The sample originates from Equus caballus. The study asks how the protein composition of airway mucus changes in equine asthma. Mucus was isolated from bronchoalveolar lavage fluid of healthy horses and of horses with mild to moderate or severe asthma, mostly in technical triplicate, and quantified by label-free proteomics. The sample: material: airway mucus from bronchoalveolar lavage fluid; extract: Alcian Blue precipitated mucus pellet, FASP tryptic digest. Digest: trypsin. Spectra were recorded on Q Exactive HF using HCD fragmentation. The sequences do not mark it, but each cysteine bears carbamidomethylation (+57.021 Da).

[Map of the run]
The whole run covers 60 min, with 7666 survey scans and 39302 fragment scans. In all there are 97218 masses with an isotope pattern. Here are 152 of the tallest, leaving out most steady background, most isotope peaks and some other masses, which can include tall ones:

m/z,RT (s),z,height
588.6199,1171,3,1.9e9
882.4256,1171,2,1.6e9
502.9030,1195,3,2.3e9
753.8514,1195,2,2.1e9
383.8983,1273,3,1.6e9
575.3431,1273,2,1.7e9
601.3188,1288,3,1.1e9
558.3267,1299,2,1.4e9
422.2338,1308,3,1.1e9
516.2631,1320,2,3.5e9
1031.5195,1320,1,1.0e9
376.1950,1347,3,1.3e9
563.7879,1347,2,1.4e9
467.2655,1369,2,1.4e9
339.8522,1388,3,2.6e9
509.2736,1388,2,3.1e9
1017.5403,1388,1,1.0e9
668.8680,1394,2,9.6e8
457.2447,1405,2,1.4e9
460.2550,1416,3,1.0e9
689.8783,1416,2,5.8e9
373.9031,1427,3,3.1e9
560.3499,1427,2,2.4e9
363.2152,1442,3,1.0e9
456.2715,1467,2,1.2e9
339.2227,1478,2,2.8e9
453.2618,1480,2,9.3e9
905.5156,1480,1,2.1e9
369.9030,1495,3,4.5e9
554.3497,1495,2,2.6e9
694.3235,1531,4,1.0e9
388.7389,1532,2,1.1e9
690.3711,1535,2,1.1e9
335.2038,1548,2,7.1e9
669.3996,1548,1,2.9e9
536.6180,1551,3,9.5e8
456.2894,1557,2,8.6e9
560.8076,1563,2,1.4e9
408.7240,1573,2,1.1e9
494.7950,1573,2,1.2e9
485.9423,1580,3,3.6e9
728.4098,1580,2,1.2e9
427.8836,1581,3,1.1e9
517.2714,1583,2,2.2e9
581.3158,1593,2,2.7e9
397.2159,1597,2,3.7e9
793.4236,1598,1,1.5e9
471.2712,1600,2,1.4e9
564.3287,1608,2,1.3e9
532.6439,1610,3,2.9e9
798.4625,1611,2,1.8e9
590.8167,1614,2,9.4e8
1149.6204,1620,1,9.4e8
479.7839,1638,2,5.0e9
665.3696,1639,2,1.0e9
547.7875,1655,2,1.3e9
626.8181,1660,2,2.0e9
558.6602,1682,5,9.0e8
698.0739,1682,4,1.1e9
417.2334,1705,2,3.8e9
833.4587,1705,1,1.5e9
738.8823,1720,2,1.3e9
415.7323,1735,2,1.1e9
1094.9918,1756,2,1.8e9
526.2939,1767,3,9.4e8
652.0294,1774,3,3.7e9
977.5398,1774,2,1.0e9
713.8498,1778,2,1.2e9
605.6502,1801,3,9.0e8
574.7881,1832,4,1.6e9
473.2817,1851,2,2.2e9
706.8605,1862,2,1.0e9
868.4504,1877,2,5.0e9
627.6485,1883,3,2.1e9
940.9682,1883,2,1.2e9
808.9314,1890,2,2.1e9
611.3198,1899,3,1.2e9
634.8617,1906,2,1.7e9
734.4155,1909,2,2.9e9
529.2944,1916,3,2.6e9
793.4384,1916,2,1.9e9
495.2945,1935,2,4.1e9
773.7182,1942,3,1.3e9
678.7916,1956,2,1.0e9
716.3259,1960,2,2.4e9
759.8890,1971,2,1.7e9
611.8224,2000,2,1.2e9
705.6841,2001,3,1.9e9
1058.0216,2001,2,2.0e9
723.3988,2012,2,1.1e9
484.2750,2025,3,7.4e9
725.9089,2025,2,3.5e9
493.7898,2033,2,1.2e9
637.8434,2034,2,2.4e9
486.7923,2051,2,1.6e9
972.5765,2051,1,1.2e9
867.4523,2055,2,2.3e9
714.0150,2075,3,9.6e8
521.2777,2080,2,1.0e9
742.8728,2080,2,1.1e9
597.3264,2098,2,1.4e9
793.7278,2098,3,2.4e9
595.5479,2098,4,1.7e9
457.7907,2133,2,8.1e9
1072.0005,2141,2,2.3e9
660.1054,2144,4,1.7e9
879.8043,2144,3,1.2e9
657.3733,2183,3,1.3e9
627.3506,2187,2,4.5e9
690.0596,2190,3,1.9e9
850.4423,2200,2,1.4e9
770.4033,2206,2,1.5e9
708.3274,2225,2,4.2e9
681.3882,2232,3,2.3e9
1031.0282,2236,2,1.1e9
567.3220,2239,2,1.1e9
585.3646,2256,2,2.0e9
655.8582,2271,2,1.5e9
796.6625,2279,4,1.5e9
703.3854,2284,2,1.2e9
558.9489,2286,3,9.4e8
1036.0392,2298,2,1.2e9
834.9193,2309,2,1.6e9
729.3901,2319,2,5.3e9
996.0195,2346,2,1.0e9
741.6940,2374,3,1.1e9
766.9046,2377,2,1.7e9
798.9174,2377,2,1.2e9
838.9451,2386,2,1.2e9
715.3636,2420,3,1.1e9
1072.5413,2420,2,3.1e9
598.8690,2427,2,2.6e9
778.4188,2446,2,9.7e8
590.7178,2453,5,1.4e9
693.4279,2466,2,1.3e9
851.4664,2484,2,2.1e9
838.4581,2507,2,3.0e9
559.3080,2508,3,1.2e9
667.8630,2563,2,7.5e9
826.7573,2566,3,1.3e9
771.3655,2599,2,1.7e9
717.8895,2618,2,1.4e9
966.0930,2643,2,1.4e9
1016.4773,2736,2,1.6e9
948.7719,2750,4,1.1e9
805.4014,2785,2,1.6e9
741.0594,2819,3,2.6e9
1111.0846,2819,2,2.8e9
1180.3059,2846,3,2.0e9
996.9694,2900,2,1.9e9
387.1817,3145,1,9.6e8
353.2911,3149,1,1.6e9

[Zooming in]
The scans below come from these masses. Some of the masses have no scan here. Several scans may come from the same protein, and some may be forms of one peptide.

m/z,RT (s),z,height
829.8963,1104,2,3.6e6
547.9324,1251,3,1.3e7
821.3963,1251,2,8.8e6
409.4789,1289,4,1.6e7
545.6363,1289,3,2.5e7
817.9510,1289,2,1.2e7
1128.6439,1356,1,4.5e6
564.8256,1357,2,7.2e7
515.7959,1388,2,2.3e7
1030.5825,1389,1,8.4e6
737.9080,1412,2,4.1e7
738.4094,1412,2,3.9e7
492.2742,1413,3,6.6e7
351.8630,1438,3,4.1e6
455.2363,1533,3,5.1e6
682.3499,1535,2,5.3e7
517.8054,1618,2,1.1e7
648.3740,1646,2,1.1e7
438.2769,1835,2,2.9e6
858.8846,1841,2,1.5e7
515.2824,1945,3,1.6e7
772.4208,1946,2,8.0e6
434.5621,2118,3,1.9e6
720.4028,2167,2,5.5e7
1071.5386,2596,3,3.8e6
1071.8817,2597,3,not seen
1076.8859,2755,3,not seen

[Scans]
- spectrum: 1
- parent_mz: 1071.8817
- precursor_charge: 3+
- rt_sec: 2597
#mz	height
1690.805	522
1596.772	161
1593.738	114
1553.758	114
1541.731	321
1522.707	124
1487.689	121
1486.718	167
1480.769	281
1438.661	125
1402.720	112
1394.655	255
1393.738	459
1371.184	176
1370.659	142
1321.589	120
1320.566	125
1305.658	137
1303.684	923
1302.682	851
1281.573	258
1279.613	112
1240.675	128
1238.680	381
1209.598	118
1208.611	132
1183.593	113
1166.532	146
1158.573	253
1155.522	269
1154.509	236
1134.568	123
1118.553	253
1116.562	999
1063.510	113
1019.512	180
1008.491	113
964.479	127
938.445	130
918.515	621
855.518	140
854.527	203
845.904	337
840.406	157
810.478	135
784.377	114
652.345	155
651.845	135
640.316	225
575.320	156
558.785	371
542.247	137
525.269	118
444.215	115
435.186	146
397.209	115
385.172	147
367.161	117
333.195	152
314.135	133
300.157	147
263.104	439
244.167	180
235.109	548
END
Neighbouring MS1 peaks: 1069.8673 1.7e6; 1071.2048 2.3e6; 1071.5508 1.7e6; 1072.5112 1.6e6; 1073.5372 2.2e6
Sequences that fit:
- ASSPTGPGPWSEPSVGTTLVPASEPPFIM(ox)AVK with an M+3 precursor: low, 55%
Source protein: Tyrosine-protein kinase receptor (ROS1, F6XJD0), if the peptide is right
Ion assignments: y_8 (918.515), y_10 (1134.568), y_12 (1302.682), y_12++ (651.845), b_5 (444.215), b_10 (938.445), b_12 (1154.509), y_10-H2O (1116.562), y_10-H2O++ (558.785), y_12-CH4SO (1238.680), b_14-H2O (1320.566), int SEP (314.135), int PASE (385.172), y_12++ 13C (652.345), b_12 13C (1155.522), y_12 13C (1303.684)

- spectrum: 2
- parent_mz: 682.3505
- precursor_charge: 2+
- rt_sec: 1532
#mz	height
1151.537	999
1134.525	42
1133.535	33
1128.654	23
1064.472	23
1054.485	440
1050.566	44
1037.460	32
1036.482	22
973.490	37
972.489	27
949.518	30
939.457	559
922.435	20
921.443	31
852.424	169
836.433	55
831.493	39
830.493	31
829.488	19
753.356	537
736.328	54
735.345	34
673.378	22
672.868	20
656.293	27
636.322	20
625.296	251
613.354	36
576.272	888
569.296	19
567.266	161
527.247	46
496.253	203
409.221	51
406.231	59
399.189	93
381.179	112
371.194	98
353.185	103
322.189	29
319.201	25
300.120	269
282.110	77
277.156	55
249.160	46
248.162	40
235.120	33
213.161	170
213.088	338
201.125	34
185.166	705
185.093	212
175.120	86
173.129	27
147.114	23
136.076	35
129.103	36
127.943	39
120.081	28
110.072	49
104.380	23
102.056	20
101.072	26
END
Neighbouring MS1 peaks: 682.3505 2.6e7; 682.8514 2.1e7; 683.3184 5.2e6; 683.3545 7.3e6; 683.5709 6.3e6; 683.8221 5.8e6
Sequences that fit:
- VIPDSVQESSFR: very high, 99%
Source protein: Tyrosine-protein kinase receptor (ROS1, F6XJD0)
Ion assignments: y_1 (175.120), y_2 (322.189), y_3 (409.221), y_4 (496.253), y_5 (625.296), y_6 (753.356), y_7 (852.424), y_8 (939.457), y_9 (1054.485), y_10 (1151.537), y_10++ (576.272), b_2 (213.161), y_6-H2O (735.345), y_6-NH3 (736.328), y_8-H2O (921.443), y_8-NH3 (922.435), y_9-H2O (1036.482), y_9-NH3 (1037.460), y_10-H2O (1133.535), y_10-H2O++ (567.266), a_2 (185.166), int PD-CO (185.093), int PD (213.088), int PDS-H2O (282.110), int PDS (300.120), int PDSV (399.189), int PDSVQ (527.247), int PDSVQE (656.293), immonium Q (101.072), immonium E (102.056), immonium F (120.081)

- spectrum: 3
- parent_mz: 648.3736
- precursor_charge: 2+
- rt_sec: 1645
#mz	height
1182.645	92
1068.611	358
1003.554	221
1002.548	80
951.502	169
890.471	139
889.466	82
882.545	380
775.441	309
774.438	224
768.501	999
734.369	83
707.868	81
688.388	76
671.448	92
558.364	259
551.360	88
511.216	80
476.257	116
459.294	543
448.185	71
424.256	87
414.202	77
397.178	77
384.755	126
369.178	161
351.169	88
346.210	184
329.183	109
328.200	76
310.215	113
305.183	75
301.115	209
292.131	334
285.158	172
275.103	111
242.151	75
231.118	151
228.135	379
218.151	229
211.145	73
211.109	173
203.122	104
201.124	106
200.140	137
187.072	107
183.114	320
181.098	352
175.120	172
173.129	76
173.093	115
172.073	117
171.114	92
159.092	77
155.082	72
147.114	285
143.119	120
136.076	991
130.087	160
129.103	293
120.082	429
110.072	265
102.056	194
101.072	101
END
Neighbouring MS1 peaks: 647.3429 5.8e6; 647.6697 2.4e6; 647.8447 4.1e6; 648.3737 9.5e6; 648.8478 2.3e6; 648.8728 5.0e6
Sequences that fit:
- LNGENPLVLQAK: very high, 99%
Source protein: Tyrosine-protein kinase receptor (ROS1, F6XJD0)
Ion assignments: y_1 (147.114), y_2 (218.151), y_3 (346.210), y_4 (459.294), y_5 (558.364), y_6 (671.448), y_7 (768.501), y_7++ (384.755), y_8 (882.545), y_10 (1068.611), y_11 (1182.645), b_2 (228.135), b_3 (285.158), b_4 (414.202), y_1-H2O (129.103), y_1-NH3 (130.087), y_2-NH3 (201.124), y_3-H2O (328.200), y_3-NH3 (329.183), b_2-NH3 (211.109), b_4-NH3 (397.178), b_5-NH3 (511.216), a_2 (200.140), int NG (172.073), int GE (187.072), int PL (211.145), int LQ (242.151), int NGE (301.115), int PLV (310.215), int NPLV (424.256), int PLVLQ (551.360), immonium Q (101.072), immonium E (102.056)

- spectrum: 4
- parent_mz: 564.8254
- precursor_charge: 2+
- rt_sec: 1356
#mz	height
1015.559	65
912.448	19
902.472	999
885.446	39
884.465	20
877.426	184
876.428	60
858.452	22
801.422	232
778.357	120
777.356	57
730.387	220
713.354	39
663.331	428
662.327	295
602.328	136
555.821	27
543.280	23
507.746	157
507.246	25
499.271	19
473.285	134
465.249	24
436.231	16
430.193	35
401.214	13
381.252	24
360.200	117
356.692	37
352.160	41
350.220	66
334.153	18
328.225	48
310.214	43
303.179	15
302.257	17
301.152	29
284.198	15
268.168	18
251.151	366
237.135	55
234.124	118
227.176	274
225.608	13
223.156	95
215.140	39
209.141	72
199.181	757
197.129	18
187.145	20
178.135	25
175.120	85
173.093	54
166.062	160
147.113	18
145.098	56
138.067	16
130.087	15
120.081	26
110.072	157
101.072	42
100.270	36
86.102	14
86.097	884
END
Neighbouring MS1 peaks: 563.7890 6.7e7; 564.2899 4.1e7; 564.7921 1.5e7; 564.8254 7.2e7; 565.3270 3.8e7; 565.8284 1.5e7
Sequences that fit:
- IITAQEIGQR: very high, 99%
Source protein: Tyrosine-protein kinase receptor (ROS1, F6XJD0)
Ion assignments: y_1 (175.120), y_2 (303.179), y_3 (360.200), y_4 (473.285), y_5 (602.328), y_6 (730.387), y_7 (801.422), y_7++ (401.214), y_8 (902.472), y_9 (1015.559), b_2 (227.176), b_3 (328.225), y_6-NH3 (713.354), y_6-H2O++ (356.692), y_8-H2O (884.465), y_8-NH3 (885.446), b_3-H2O (310.214), b_4-H2O (381.252), a_2 (199.181), precursor-H2O++ (555.821), int TA-CO (145.098), int TA (173.093), int IT-CO (187.145), int IT-H2O (197.129), int IT (215.140), int TAQ (301.152), int TAQE (430.193), immonium L/I (86.097), immonium Q (101.072)
Looks chimeric with: LHVDPENFR (2+, m/z 563.79): b_2 (251.151), b_3 (350.220), y_3 (436.231), b_4 (465.249), y_5 (662.327), y_6 (777.356), y_7 (876.428)

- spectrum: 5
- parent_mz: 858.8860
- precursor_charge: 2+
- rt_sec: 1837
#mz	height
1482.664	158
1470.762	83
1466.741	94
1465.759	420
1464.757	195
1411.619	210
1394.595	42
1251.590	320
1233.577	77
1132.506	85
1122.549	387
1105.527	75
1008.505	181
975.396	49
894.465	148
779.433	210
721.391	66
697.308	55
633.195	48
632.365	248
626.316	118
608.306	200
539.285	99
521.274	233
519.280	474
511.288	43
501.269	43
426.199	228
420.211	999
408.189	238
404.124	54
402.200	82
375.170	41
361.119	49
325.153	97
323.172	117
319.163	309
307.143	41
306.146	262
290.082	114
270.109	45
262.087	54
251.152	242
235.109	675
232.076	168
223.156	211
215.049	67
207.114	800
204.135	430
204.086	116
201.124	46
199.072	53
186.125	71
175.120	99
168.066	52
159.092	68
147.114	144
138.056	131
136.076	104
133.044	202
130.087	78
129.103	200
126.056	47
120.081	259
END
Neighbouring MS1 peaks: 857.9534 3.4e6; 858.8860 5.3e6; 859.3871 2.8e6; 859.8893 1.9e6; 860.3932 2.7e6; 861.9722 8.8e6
Sequences that fit:
- SFACENNDFLVTDGK: very high, 99%
Source protein: Tyrosine-protein kinase receptor (ROS1, F6XJD0)
Ion assignments: y_1 (147.114), y_2 (204.135), y_3 (319.163), y_4 (420.211), y_5 (519.280), y_6 (632.365), y_7 (779.433), y_8 (894.465), y_9 (1008.505), y_10 (1122.549), y_11 (1251.590), y_12 (1411.619), y_13 (1482.664), b_2 (235.109), b_3 (306.146), y_1-H2O (129.103), y_1-NH3 (130.087), y_2-H2O (186.125), y_4-H2O (402.200), y_5-H2O (501.269), y_10-NH3 (1105.527), y_11-H2O (1233.577), y_12-NH3 (1394.595), y_12-H2O++ (697.308), a_2 (207.114), int VT (201.124), int AC (232.076), int CE-CO (262.087), int CE (290.082), int ACE (361.119), int CEN (404.124), immonium F (120.081), immonium C(cam) (133.044)

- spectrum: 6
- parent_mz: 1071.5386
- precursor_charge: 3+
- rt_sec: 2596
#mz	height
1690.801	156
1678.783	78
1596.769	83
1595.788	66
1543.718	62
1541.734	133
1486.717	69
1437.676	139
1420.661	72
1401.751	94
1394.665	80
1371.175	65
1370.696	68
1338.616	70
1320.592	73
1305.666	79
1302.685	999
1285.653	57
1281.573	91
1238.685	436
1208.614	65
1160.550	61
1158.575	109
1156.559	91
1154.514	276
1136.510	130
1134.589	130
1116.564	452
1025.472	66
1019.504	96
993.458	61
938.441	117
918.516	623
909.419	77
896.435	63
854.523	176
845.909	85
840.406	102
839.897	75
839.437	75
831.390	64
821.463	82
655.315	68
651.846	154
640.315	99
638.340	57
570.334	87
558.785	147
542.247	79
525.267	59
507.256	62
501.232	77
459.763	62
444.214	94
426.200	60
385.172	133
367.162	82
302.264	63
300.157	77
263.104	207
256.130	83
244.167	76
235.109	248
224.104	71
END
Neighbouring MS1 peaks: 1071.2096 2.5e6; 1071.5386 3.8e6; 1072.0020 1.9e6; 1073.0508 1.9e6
Sequences that fit:
- ASSPTGPGPWSEPSVGTTLVPASEPPFIM(ox)AVK with an M+2 precursor: high, 85%
Source protein: Tyrosine-protein kinase receptor (ROS1, F6XJD0)
Ion assignments: y_7 (821.463), y_8 (918.516), y_8++ (459.763), y_10 (1134.589), y_12 (1302.685), y_12++ (651.846), y_13 (1401.751), b_5 (444.214), b_6 (501.232), b_8 (655.315), b_10 (938.441), b_11 (1025.472), b_12 (1154.514), b_14 (1338.616), b_15 (1437.676), y_8-CH4SO (854.523), y_12-CH4SO (1238.685), y_12-NH3 (1285.653), b_5-H2O (426.200), b_12-H2O (1136.510), b_14-H2O (1320.592), b_18-H2O (1678.783), int PTG (256.130), int PASE (385.172), int PTGPGP (507.256)

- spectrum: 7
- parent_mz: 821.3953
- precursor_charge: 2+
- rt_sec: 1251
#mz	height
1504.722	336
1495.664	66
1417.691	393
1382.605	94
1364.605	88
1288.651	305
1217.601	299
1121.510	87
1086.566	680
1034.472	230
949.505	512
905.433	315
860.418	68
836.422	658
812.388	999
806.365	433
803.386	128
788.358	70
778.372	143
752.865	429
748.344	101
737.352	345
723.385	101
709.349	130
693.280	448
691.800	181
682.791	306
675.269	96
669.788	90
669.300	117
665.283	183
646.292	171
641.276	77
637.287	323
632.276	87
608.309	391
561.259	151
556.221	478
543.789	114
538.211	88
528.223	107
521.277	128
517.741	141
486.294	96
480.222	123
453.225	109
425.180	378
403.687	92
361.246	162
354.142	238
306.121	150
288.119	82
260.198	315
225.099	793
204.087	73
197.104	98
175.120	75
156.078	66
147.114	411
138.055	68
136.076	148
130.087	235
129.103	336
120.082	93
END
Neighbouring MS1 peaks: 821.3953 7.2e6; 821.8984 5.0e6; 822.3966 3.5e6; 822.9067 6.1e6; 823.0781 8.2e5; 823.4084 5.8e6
Sequences that fit:
- HSEAMHIVESCTLK: very high, 99%
Source protein: Tyrosine-protein kinase receptor (ROS1, F6XJD0)
Ion assignments: y_1 (147.114), y_2 (260.198), y_3 (361.246), y_4 (521.277), y_5 (608.309), y_6 (737.352), y_7 (836.422), y_8 (949.505), y_9 (1086.566), y_9++ (543.789), y_10 (1217.601), y_11 (1288.651), y_12 (1417.691), y_12++ (709.349), y_13 (1504.722), y_13++ (752.865), b_2 (225.099), b_3 (354.142), b_4 (425.180), b_5 (556.221), b_6 (693.280), b_7 (806.365), b_7++ (403.687), b_8 (905.433), b_8++ (453.225), b_9 (1034.472), b_9++ (517.741), b_10 (1121.510), b_10++ (561.259), b_11++ (641.276), b_12++ (691.800), b_13 (1495.664), b_13++ (748.344), y_1-H2O (129.103), y_1-NH3 (130.087), b_5-H2O (538.211), b_6-H2O (675.269), b_7-H2O (788.358), b_11-H2O++ (632.276), b_12-H2O++ (682.791), a_2 (197.104), a_5 (528.223), a_6 (665.283), a_7 (778.372), precursor-H2O++ (812.388), int SEA (288.119)

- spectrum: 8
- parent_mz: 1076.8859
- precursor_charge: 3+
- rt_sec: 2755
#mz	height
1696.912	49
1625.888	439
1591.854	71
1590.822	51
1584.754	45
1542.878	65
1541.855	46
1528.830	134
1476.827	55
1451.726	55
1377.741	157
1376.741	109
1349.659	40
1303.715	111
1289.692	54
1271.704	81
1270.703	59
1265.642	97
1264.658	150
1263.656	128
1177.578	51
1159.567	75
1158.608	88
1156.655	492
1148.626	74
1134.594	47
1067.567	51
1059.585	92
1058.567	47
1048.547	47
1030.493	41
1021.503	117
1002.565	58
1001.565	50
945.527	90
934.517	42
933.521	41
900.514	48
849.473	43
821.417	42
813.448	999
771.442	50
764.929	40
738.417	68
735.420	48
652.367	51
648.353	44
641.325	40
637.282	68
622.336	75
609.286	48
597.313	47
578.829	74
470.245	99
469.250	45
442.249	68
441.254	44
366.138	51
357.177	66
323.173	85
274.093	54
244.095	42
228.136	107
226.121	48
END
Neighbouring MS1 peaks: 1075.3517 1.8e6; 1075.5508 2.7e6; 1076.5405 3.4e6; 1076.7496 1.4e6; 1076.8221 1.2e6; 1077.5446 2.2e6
Sequences that fit:
- NIESSSPDTVEVSWAPPQFPGGPILGYNLR with an M+1 precursor: high, 90%
Source protein: Tyrosine-protein kinase receptor (ROS1, F6XJD0)
Ion assignments: y_5 (622.336), y_6 (735.420), y_9 (1002.565), y_10 (1059.585), y_11 (1156.655), y_11++ (578.829), y_12 (1303.715), y_12++ (652.367), y_14 (1528.830), y_14++ (764.929), y_15 (1625.888), y_15++ (813.448), y_16 (1696.912), b_2 (228.136), b_3 (357.177), b_10 (1030.493), b_15-H2O (1584.754), int PQ (226.121), int PPQ (323.173), int PPQF (470.245)

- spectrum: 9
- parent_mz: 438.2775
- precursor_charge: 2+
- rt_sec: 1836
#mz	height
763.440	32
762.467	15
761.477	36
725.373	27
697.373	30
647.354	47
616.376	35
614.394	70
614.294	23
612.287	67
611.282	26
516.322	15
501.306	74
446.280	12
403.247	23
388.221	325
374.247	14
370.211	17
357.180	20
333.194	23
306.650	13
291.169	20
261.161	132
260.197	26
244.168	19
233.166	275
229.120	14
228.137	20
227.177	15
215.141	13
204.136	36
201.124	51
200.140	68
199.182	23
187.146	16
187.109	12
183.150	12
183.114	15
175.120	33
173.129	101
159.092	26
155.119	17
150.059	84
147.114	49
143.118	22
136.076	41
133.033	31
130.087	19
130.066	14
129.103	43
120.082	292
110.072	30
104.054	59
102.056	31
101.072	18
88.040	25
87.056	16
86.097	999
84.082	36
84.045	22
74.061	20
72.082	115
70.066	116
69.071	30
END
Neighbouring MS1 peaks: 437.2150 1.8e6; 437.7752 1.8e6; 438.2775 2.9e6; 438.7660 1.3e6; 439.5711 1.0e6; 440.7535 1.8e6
Sequences that fit:
- IFILPSGK with an M+1 precursor: very high, 99%
Source protein: Tyrosine-protein kinase receptor (ROS1, F6XJD0)
Ion assignments: y_1 (147.114), y_2 (204.136), y_3 (291.169), y_4 (388.221), y_5 (501.306), y_6 (614.394), b_2 (261.161), b_3 (374.247), y_1-H2O (129.103), y_1-NH3 (130.087), y_2-NH3 (187.109), y_4-H2O (370.211), a_2 (233.166), int IL-CO (199.182), int IL (227.177), immonium P (70.066), immonium K-NH3 (84.082), immonium L/I (86.097), immonium F (120.082)

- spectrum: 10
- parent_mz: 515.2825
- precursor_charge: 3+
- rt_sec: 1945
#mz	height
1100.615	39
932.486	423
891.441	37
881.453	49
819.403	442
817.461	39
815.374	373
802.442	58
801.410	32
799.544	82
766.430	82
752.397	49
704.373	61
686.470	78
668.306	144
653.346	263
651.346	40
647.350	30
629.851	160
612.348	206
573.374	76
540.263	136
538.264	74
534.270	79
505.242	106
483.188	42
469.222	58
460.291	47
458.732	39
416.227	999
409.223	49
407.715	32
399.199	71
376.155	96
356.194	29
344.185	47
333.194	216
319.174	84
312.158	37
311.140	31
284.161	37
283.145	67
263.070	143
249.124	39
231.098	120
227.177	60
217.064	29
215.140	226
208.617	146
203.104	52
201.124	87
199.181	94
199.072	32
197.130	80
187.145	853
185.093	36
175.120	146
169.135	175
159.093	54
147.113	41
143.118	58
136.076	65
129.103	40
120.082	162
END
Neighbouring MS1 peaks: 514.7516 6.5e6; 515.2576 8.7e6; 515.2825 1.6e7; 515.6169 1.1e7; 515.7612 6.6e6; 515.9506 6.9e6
Sequences that fit:
- DGIYRVDLPVPSGR: very high, 99%
Source protein: Tyrosine-protein kinase receptor (ROS1, F6XJD0)
Ion assignments: y_1 (175.120), y_3 (319.174), y_4 (416.227), y_4++ (208.617), y_6 (612.348), y_11++ (629.851), b_6 (704.373), b_7 (819.403), b_8 (932.486), y_4-NH3 (399.199), int VPS (284.161), int YRVD (534.270), immonium Y (136.076)
Looks chimeric with: TEIIILATR (2+, m/z 515.32): b_2 (231.098), b_3 (344.185), y_4 (460.291), y_5 (573.374), y_7 (799.544)

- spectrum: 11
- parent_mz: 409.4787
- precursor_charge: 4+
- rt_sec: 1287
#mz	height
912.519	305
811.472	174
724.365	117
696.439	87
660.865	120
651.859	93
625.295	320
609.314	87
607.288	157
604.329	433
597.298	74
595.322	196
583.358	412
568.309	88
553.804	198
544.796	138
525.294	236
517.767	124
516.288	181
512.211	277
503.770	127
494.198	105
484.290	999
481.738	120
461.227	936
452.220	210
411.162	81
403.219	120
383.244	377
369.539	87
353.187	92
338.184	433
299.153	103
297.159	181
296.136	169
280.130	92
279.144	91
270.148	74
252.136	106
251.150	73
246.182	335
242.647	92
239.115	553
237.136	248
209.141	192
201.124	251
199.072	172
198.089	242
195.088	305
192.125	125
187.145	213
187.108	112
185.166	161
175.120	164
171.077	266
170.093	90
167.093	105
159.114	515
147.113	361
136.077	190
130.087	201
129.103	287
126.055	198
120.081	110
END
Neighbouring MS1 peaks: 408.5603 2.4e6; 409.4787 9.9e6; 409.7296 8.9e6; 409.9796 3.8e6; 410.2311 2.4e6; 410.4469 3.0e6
Sequences that fit:
- QSVLTGHTDIVTHVK: very high, 99%
Source protein: Tyrosine-protein kinase receptor (ROS1, F6XJD0)
Ion assignments: y_1 (147.113), y_2 (246.182), y_3 (383.244), y_3++ (192.125), y_4 (484.290), y_4++ (242.647), y_5 (583.358), y_6 (696.439), y_7 (811.472), y_8 (912.519), y_9++ (525.294), y_10++ (553.804), y_10+++ (369.539), y_11++ (604.329), y_11+++ (403.219), y_12++ (660.865), y_1-H2O (129.103), y_1-NH3 (130.087), y_9-H2O++ (516.288), y_10-H2O++ (544.796), y_11-H2O++ (595.322), y_12-H2O++ (651.859), b_2-H2O (198.089), b_2-NH3 (199.072), b_3-H2O (297.159), b_6-H2O (568.309), b_7-H2O++ (353.187), b_9-H2O++ (461.227), b_10-H2O++ (517.767), int SV-CO (159.114), int GH-CO (167.093), int SV (187.108), int GH (195.088), int VT (201.124), int HV-CO (209.141), int HV (237.136), int HT (239.115), int TGH (296.136), int VTH (338.184), int GHTD (411.162)

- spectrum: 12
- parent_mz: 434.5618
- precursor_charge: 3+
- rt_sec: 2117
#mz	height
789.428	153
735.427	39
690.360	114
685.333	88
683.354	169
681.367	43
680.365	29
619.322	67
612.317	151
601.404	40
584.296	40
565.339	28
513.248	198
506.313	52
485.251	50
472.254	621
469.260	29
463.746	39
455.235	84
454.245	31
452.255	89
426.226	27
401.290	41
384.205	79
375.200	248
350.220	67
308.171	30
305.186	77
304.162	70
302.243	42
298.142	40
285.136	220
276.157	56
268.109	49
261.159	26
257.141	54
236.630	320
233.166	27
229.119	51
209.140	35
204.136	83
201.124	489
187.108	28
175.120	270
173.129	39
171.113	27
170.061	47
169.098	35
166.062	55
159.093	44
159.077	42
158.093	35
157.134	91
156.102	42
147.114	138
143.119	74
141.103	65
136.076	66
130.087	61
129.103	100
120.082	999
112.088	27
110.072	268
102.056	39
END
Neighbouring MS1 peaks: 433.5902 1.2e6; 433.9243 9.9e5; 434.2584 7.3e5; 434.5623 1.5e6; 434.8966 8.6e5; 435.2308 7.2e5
Sequences that fit:
- DIFHVAFPAER: very high, 99%
Source protein: Lon protease homolog, mitochondrial (LONP1, A0A9L0SRM0)
Ion assignments: y_1 (175.120), y_2 (304.162), y_3 (375.200), y_4 (472.254), y_4++ (236.630), y_5 (619.322), y_6 (690.360), y_7 (789.428), y_8++ (463.746), b_2 (229.119), b_4 (513.248), b_5 (612.317), b_6 (683.354), y_1-NH3 (158.093), y_4-H2O (454.245), b_8-H2O++ (455.235), a_2 (201.124), a_4 (485.251), int PA-CO (141.103), int VA-CO (143.119), int PA (169.098), int VA (171.113), int IF-CO (233.166), int FH-CO (257.141), int IF (261.159), int FH (285.136), int PAE (298.142), int HVA (308.171), int FHV (384.205), immonium E (102.056), immonium H (110.072), immonium R-NH3 (112.088), immonium F (120.082)
Looks chimeric with: VHLVGIDIFTGK (3+, m/z 433.59): y_1 (147.114), y_2 (204.136), y_3 (305.186), b_3 (350.220), y_4 (452.255), b_5 (506.313), y_5 (565.339), y_6 (680.365)

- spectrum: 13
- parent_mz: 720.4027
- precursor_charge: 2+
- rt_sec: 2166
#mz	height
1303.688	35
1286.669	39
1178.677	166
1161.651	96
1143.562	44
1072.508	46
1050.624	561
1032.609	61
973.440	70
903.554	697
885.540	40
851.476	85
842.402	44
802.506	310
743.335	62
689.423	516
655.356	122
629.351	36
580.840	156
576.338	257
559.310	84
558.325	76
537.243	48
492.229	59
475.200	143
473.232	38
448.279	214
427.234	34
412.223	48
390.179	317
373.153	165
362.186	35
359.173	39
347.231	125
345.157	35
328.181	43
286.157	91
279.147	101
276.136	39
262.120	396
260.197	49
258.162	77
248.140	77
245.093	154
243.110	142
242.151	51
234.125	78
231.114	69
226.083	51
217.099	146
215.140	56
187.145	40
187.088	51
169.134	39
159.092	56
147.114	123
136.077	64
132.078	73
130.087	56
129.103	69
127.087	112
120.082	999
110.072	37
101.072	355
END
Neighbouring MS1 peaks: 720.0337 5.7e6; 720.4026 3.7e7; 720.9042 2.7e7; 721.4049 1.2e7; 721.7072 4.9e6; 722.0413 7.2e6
Sequences that fit:
- FNQFTIIQTSLK: very high, 99%
Source protein: Tyrosine-protein kinase receptor (ROS1, F6XJD0)
Ion assignments: y_1 (147.114), y_2 (260.197), y_3 (347.231), y_4 (448.279), y_5 (576.338), y_6 (689.423), y_7 (802.506), y_8 (903.554), y_9 (1050.624), y_10 (1178.677), b_2 (262.120), b_3 (390.179), b_4 (537.243), y_1-H2O (129.103), y_1-NH3 (130.087), y_5-H2O (558.325), y_5-NH3 (559.310), y_8-H2O (885.540), y_9-H2O (1032.609), y_10-NH3 (1161.651), y_10-H2O++ (580.840), b_2-NH3 (245.093), b_3-NH3 (373.153), a_2 (234.125), a_3 (362.186), int TI-CO (187.145), int TI (215.140), int IQ (242.151), int NQ (243.110), int QF-CO (248.140), int QF (276.136), immonium Q (101.072), immonium F (120.082)

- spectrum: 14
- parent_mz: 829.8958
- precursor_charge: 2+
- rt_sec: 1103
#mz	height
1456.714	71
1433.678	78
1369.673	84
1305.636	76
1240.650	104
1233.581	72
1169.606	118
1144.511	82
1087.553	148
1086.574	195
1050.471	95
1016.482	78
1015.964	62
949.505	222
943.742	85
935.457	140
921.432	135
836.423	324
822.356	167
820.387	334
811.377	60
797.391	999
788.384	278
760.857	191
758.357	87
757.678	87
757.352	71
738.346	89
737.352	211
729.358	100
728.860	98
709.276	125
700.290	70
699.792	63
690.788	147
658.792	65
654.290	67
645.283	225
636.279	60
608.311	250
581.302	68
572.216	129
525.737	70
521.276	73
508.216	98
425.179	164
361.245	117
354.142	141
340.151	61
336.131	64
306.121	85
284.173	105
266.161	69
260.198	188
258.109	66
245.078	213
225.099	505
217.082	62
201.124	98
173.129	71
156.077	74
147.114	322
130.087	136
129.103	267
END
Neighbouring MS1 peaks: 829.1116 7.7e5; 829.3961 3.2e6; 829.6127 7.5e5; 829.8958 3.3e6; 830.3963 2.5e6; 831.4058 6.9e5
Sequences that fit:
- HSEAM(ox)HIVESCTLK with an M+1 precursor: very high, 99%
Source protein: Tyrosine-protein kinase receptor (ROS1, F6XJD0)
Ion assignments: y_1 (147.114), y_2 (260.198), y_3 (361.245), y_4 (521.276), y_5 (608.311), y_6 (737.352), y_7 (836.423), y_8 (949.505), y_9 (1086.574), y_12 (1433.678), y_13++ (760.857), b_2 (225.099), b_3 (354.142), b_4 (425.179), b_5 (572.216), b_6 (709.276), b_7 (822.356), b_8 (921.432), b_9 (1050.471), b_9++ (525.737), b_12++ (699.792), y_1-H2O (129.103), y_1-NH3 (130.087), y_10-CH4SO (1169.606), y_12-CH4SO (1369.673), y_13-CH4SO (1456.714), y_13-CH4SO++ (728.860), b_3-H2O (336.131), b_5-CH4SO (508.216), b_7-CH4SO (758.357), b_12-H2O++ (690.788), precursor-CH4SO++ (797.391), precursor-H2O++ (820.387), int SE (217.082), b_12++ 13C (700.290), y_13-CH4SO++ 13C (729.358)

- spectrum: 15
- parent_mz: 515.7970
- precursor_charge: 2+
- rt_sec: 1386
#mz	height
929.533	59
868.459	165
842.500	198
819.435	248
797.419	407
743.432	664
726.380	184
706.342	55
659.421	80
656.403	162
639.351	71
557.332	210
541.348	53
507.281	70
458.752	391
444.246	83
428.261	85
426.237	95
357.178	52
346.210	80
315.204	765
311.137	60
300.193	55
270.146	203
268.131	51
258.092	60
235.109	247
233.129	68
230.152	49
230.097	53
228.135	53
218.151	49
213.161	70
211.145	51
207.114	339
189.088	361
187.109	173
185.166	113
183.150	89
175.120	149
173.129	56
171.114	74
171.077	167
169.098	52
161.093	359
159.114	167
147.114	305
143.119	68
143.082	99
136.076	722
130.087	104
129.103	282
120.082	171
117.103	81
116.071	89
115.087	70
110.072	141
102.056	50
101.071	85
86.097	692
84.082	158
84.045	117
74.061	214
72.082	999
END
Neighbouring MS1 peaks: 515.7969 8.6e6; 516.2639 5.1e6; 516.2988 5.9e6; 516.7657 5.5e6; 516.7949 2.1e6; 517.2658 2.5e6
Sequences that fit:
- TSVSVLEPAK: very high, 99%
Source protein: Tyrosine-protein kinase receptor (ROS1, F6XJD0)
Ion assignments: y_1 (147.114), y_2 (218.151), y_3 (315.204), y_4 (444.246), y_5 (557.332), y_6 (656.403), y_7 (743.432), y_8 (842.500), y_9 (929.533), b_2 (189.088), y_1-H2O (129.103), y_1-NH3 (130.087), y_4-H2O (426.237), b_2-H2O (171.077), b_3-H2O (270.146), b_4-H2O (357.178), a_1 (74.061), a_2 (161.093), precursor-NH3++ (507.281), int SV-CO (159.114), int PA (169.098), int VL-CO (185.166), int SV (187.109), int VL (213.161), int SVL (300.193), immonium V (72.082), immonium E-H2O (84.045), immonium K-NH3 (84.082), immonium L/I (86.097), immonium E (102.056)
Looks chimeric with: YAASSYLTR (2+, m/z 516.26): y_1 (175.120), b_2 (235.109), y_5 (639.351), y_6 (726.380), y_7 (797.419), y_8 (868.459)

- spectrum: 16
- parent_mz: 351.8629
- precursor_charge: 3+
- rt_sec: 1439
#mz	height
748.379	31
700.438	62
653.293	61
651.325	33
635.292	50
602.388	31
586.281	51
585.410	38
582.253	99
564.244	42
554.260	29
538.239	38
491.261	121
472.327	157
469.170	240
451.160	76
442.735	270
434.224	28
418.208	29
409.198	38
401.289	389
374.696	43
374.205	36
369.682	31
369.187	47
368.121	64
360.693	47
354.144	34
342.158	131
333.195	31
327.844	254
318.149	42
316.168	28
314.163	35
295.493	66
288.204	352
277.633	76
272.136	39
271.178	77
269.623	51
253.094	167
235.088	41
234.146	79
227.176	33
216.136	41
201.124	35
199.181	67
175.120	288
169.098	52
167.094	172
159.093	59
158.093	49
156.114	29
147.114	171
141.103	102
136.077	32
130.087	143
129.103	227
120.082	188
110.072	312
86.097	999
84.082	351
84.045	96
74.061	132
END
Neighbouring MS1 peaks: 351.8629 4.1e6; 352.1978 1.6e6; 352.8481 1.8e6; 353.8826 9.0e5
Sequences that fit:
- TDHDLALLR: very high, 99%
Source protein: Coagulation factor VII (F7, F7ABW7)
Ion assignments: y_1 (175.120), y_2 (288.204), y_3 (401.289), y_4 (472.327), y_5 (585.410), y_6 (700.438), b_3 (354.144), b_4 (469.170), b_4++ (235.088), b_5 (582.253), b_6 (653.293), y_1-NH3 (158.093), y_2-NH3 (271.178), b_4-H2O (451.160), b_5-H2O (564.244), a_1 (74.061), a_5 (554.260), int LL-CO (199.181), int LL (227.176), int DH (253.094), int DHD (368.121), immonium L/I (86.097), immonium H (110.072)

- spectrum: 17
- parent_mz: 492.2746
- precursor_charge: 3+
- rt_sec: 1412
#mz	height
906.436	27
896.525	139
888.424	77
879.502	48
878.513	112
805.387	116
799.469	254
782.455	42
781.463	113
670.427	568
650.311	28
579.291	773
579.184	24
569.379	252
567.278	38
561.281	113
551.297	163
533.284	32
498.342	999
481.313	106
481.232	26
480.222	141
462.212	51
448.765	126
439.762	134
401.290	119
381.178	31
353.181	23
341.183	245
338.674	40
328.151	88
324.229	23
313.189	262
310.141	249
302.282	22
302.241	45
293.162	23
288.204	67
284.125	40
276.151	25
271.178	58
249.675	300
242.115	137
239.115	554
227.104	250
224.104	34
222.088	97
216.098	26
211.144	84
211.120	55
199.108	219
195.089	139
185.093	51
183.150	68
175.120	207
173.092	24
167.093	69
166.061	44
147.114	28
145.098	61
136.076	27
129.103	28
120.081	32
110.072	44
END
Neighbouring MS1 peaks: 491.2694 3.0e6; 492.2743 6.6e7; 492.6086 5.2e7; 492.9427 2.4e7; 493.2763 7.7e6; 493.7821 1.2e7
Sequences that fit:
- THPSGVPETAPLIR: very high, 99%
Source protein: Tyrosine-protein kinase receptor (ROS1, F6XJD0)
Ion assignments: y_1 (175.120), y_2 (288.204), y_3 (401.290), y_4 (498.342), y_4++ (249.675), y_5 (569.379), y_6 (670.427), y_7 (799.469), y_8 (896.525), y_8++ (448.765), b_2 (239.115), b_5 (480.222), b_6 (579.291), b_7++ (338.674), b_8 (805.387), b_9 (906.436), y_2-NH3 (271.178), y_4-NH3 (481.313), y_7-H2O (781.463), y_8-H2O (878.513), y_8-NH3 (879.502), y_8-H2O++ (439.762), b_5-H2O (462.212), b_6-H2O (561.281), b_9-H2O (888.424), a_2 (211.120), a_6 (551.297), int TA-CO (145.098), int TA (173.092), int PL-CO (183.150), int PS (185.093), int PE-CO (199.108), int PL (211.144), int PSG-H2O (224.104), int PE (227.104), int PSG (242.115), int PET-H2O (310.141), int PLI (324.229), int PET (328.151), int PSGV (341.183), int PSGVPE (567.278), immonium H (110.072)

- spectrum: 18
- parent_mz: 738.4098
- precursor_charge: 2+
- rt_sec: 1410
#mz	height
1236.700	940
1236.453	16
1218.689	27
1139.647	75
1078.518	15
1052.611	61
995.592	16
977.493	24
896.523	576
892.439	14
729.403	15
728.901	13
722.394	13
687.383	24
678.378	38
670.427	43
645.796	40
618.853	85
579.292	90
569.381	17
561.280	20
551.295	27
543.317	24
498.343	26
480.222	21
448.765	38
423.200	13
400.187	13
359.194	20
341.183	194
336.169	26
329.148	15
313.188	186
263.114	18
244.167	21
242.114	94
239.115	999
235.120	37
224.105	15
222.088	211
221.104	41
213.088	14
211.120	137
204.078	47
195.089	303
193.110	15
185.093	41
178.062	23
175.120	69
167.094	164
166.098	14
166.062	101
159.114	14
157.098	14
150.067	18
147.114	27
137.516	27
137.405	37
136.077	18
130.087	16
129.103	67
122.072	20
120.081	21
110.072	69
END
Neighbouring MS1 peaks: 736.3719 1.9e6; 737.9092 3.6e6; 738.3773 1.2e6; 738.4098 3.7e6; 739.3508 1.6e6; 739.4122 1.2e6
Sequences that fit:
- THPSGVPETAPLIR with an M+1 precursor: very high, 99%
Source protein: Tyrosine-protein kinase receptor (ROS1, F6XJD0)
Ion assignments: y_1 (175.120), y_4 (498.343), y_5 (569.381), y_6 (670.427), y_8 (896.523), y_8++ (448.765), y_9 (995.592), y_10 (1052.611), y_11 (1139.647), y_12 (1236.700), y_12++ (618.853), y_13++ (687.383), b_2 (239.115), b_3 (336.169), b_4 (423.200), b_5 (480.222), b_6 (579.292), y_12-H2O (1218.689), y_13-H2O++ (678.378), b_2-H2O (221.104), b_6-H2O (561.280), a_2 (211.120), a_6 (551.295), precursor-H2O++ (728.901), int GV-CO (129.103), int GV (157.098), int PS (185.093), int PSG-H2O (224.105), int HP (235.120), int PSG (242.114), int PSGV (341.183), immonium H (110.072), precursor-H2O++ 13C (729.403)

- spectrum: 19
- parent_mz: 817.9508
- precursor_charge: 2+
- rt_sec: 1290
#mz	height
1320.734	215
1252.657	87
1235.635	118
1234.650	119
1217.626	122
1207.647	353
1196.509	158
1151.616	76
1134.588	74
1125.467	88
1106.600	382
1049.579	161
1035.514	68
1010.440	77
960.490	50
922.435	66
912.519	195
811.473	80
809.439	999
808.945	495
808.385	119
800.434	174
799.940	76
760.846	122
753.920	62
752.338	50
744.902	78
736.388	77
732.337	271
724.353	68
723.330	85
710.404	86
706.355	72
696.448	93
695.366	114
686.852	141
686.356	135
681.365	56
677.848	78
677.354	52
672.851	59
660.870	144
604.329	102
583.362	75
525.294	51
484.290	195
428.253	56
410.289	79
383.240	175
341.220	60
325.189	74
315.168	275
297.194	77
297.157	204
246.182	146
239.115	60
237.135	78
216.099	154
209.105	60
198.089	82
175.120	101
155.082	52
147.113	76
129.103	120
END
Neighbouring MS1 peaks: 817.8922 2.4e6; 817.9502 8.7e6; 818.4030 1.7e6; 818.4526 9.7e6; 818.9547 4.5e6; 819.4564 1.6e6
The same neutral mass as scan 11, at another charge and at about the same time. Shared peaks include that scan's y_4, y_5, y_6, y_7, y_8, y_9++, y_11++ and y_12++.
Sequences that fit:
- QSVLTGHTDIVTHVK: very high, 99%
Source protein: Tyrosine-protein kinase receptor (ROS1, F6XJD0)
Ion assignments: y_1 (147.113), y_2 (246.182), y_3 (383.240), y_4 (484.290), y_5 (583.362), y_6 (696.448), y_7 (811.473), y_8 (912.519), y_9 (1049.579), y_9++ (525.294), y_10 (1106.600), y_11 (1207.647), y_11++ (604.329), y_12 (1320.734), y_12++ (660.870), y_13++ (710.404), y_14++ (753.920), b_2 (216.099), b_3 (315.168), b_4 (428.253), b_11 (1151.616), b_12 (1252.657), b_13++ (695.366), b_14++ (744.902), y_1-H2O (129.103), b_2-H2O (198.089), b_3-H2O (297.157), b_7-NH3 (706.355), b_9-NH3 (922.435), b_10-NH3 (1035.514), b_11-NH3 (1134.588), b_12-H2O (1234.650), b_12-NH3 (1235.635), b_13-H2O++ (686.356), b_13-NH3++ (686.852), b_14-NH3++ (736.388), precursor-H2O++ (808.945), precursor-NH3++ (809.439), int HV (237.135), int HT (239.115)

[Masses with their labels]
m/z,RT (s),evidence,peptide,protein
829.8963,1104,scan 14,HSEAM(ox)HIVESCTLK with an M+1 precursor,ROS1
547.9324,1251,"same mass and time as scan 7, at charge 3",HSEAMHIVESCTLK,ROS1
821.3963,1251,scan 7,HSEAMHIVESCTLK,ROS1
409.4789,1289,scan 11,QSVLTGHTDIVTHVK,ROS1
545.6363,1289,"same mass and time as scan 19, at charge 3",QSVLTGHTDIVTHVK,ROS1
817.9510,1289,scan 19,QSVLTGHTDIVTHVK,ROS1
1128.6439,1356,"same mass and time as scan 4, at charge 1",IITAQEIGQR,ROS1
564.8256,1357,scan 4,IITAQEIGQR,ROS1
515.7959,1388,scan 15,TSVSVLEPAK,ROS1
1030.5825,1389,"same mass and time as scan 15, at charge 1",TSVSVLEPAK,ROS1
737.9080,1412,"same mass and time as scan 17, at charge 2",THPSGVPETAPLIR,ROS1
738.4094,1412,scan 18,THPSGVPETAPLIR with an M+1 precursor,ROS1
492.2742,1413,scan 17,THPSGVPETAPLIR,ROS1
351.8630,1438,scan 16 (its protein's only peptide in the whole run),TDHDLALLR,Coagulation factor VII (F7ABW7) (rests on one peptide)
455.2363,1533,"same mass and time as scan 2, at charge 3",VIPDSVQESSFR,ROS1
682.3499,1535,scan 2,VIPDSVQESSFR,ROS1
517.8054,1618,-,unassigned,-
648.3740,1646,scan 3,LNGENPLVLQAK,ROS1
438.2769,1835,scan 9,IFILPSGK with an M+1 precursor,ROS1
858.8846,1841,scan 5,SFACENNDFLVTDGK,ROS1
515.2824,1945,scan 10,DGIYRVDLPVPSGR,ROS1
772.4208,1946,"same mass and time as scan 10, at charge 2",DGIYRVDLPVPSGR,ROS1
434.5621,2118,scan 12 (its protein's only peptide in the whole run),DIFHVAFPAER,LONP1 (rests on one peptide)
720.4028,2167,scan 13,FNQFTIIQTSLK,ROS1
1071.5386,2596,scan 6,ASSPTGPGPWSEPSVGTTLVPASEPPFIM(ox)AVK with an M+2 precursor,ROS1
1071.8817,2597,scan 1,ASSPTGPGPWSEPSVGTTLVPASEPPFIM(ox)AVK with an M+3 precursor (uncertain),"ROS1, if the peptide is right"
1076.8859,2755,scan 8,NIESSSPDTVEVSWAPPQFPGGPILGYNLR with an M+1 precursor,ROS1

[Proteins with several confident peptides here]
- Scans 2, 3, 4, 5, 6, 7, 8, 9, 10, 11, 13, 14, 15, 17, 18 and 19: 13 peptides of Tyrosine-protein kinase receptor (ROS1, F6XJD0). These scans cover residues 197-240, 438-465, 510-524, 646-677, 767-781, 809-820, 898-929, 941-952 and 1044-1051 of its 2342 residues. Scan 1 may belong here too.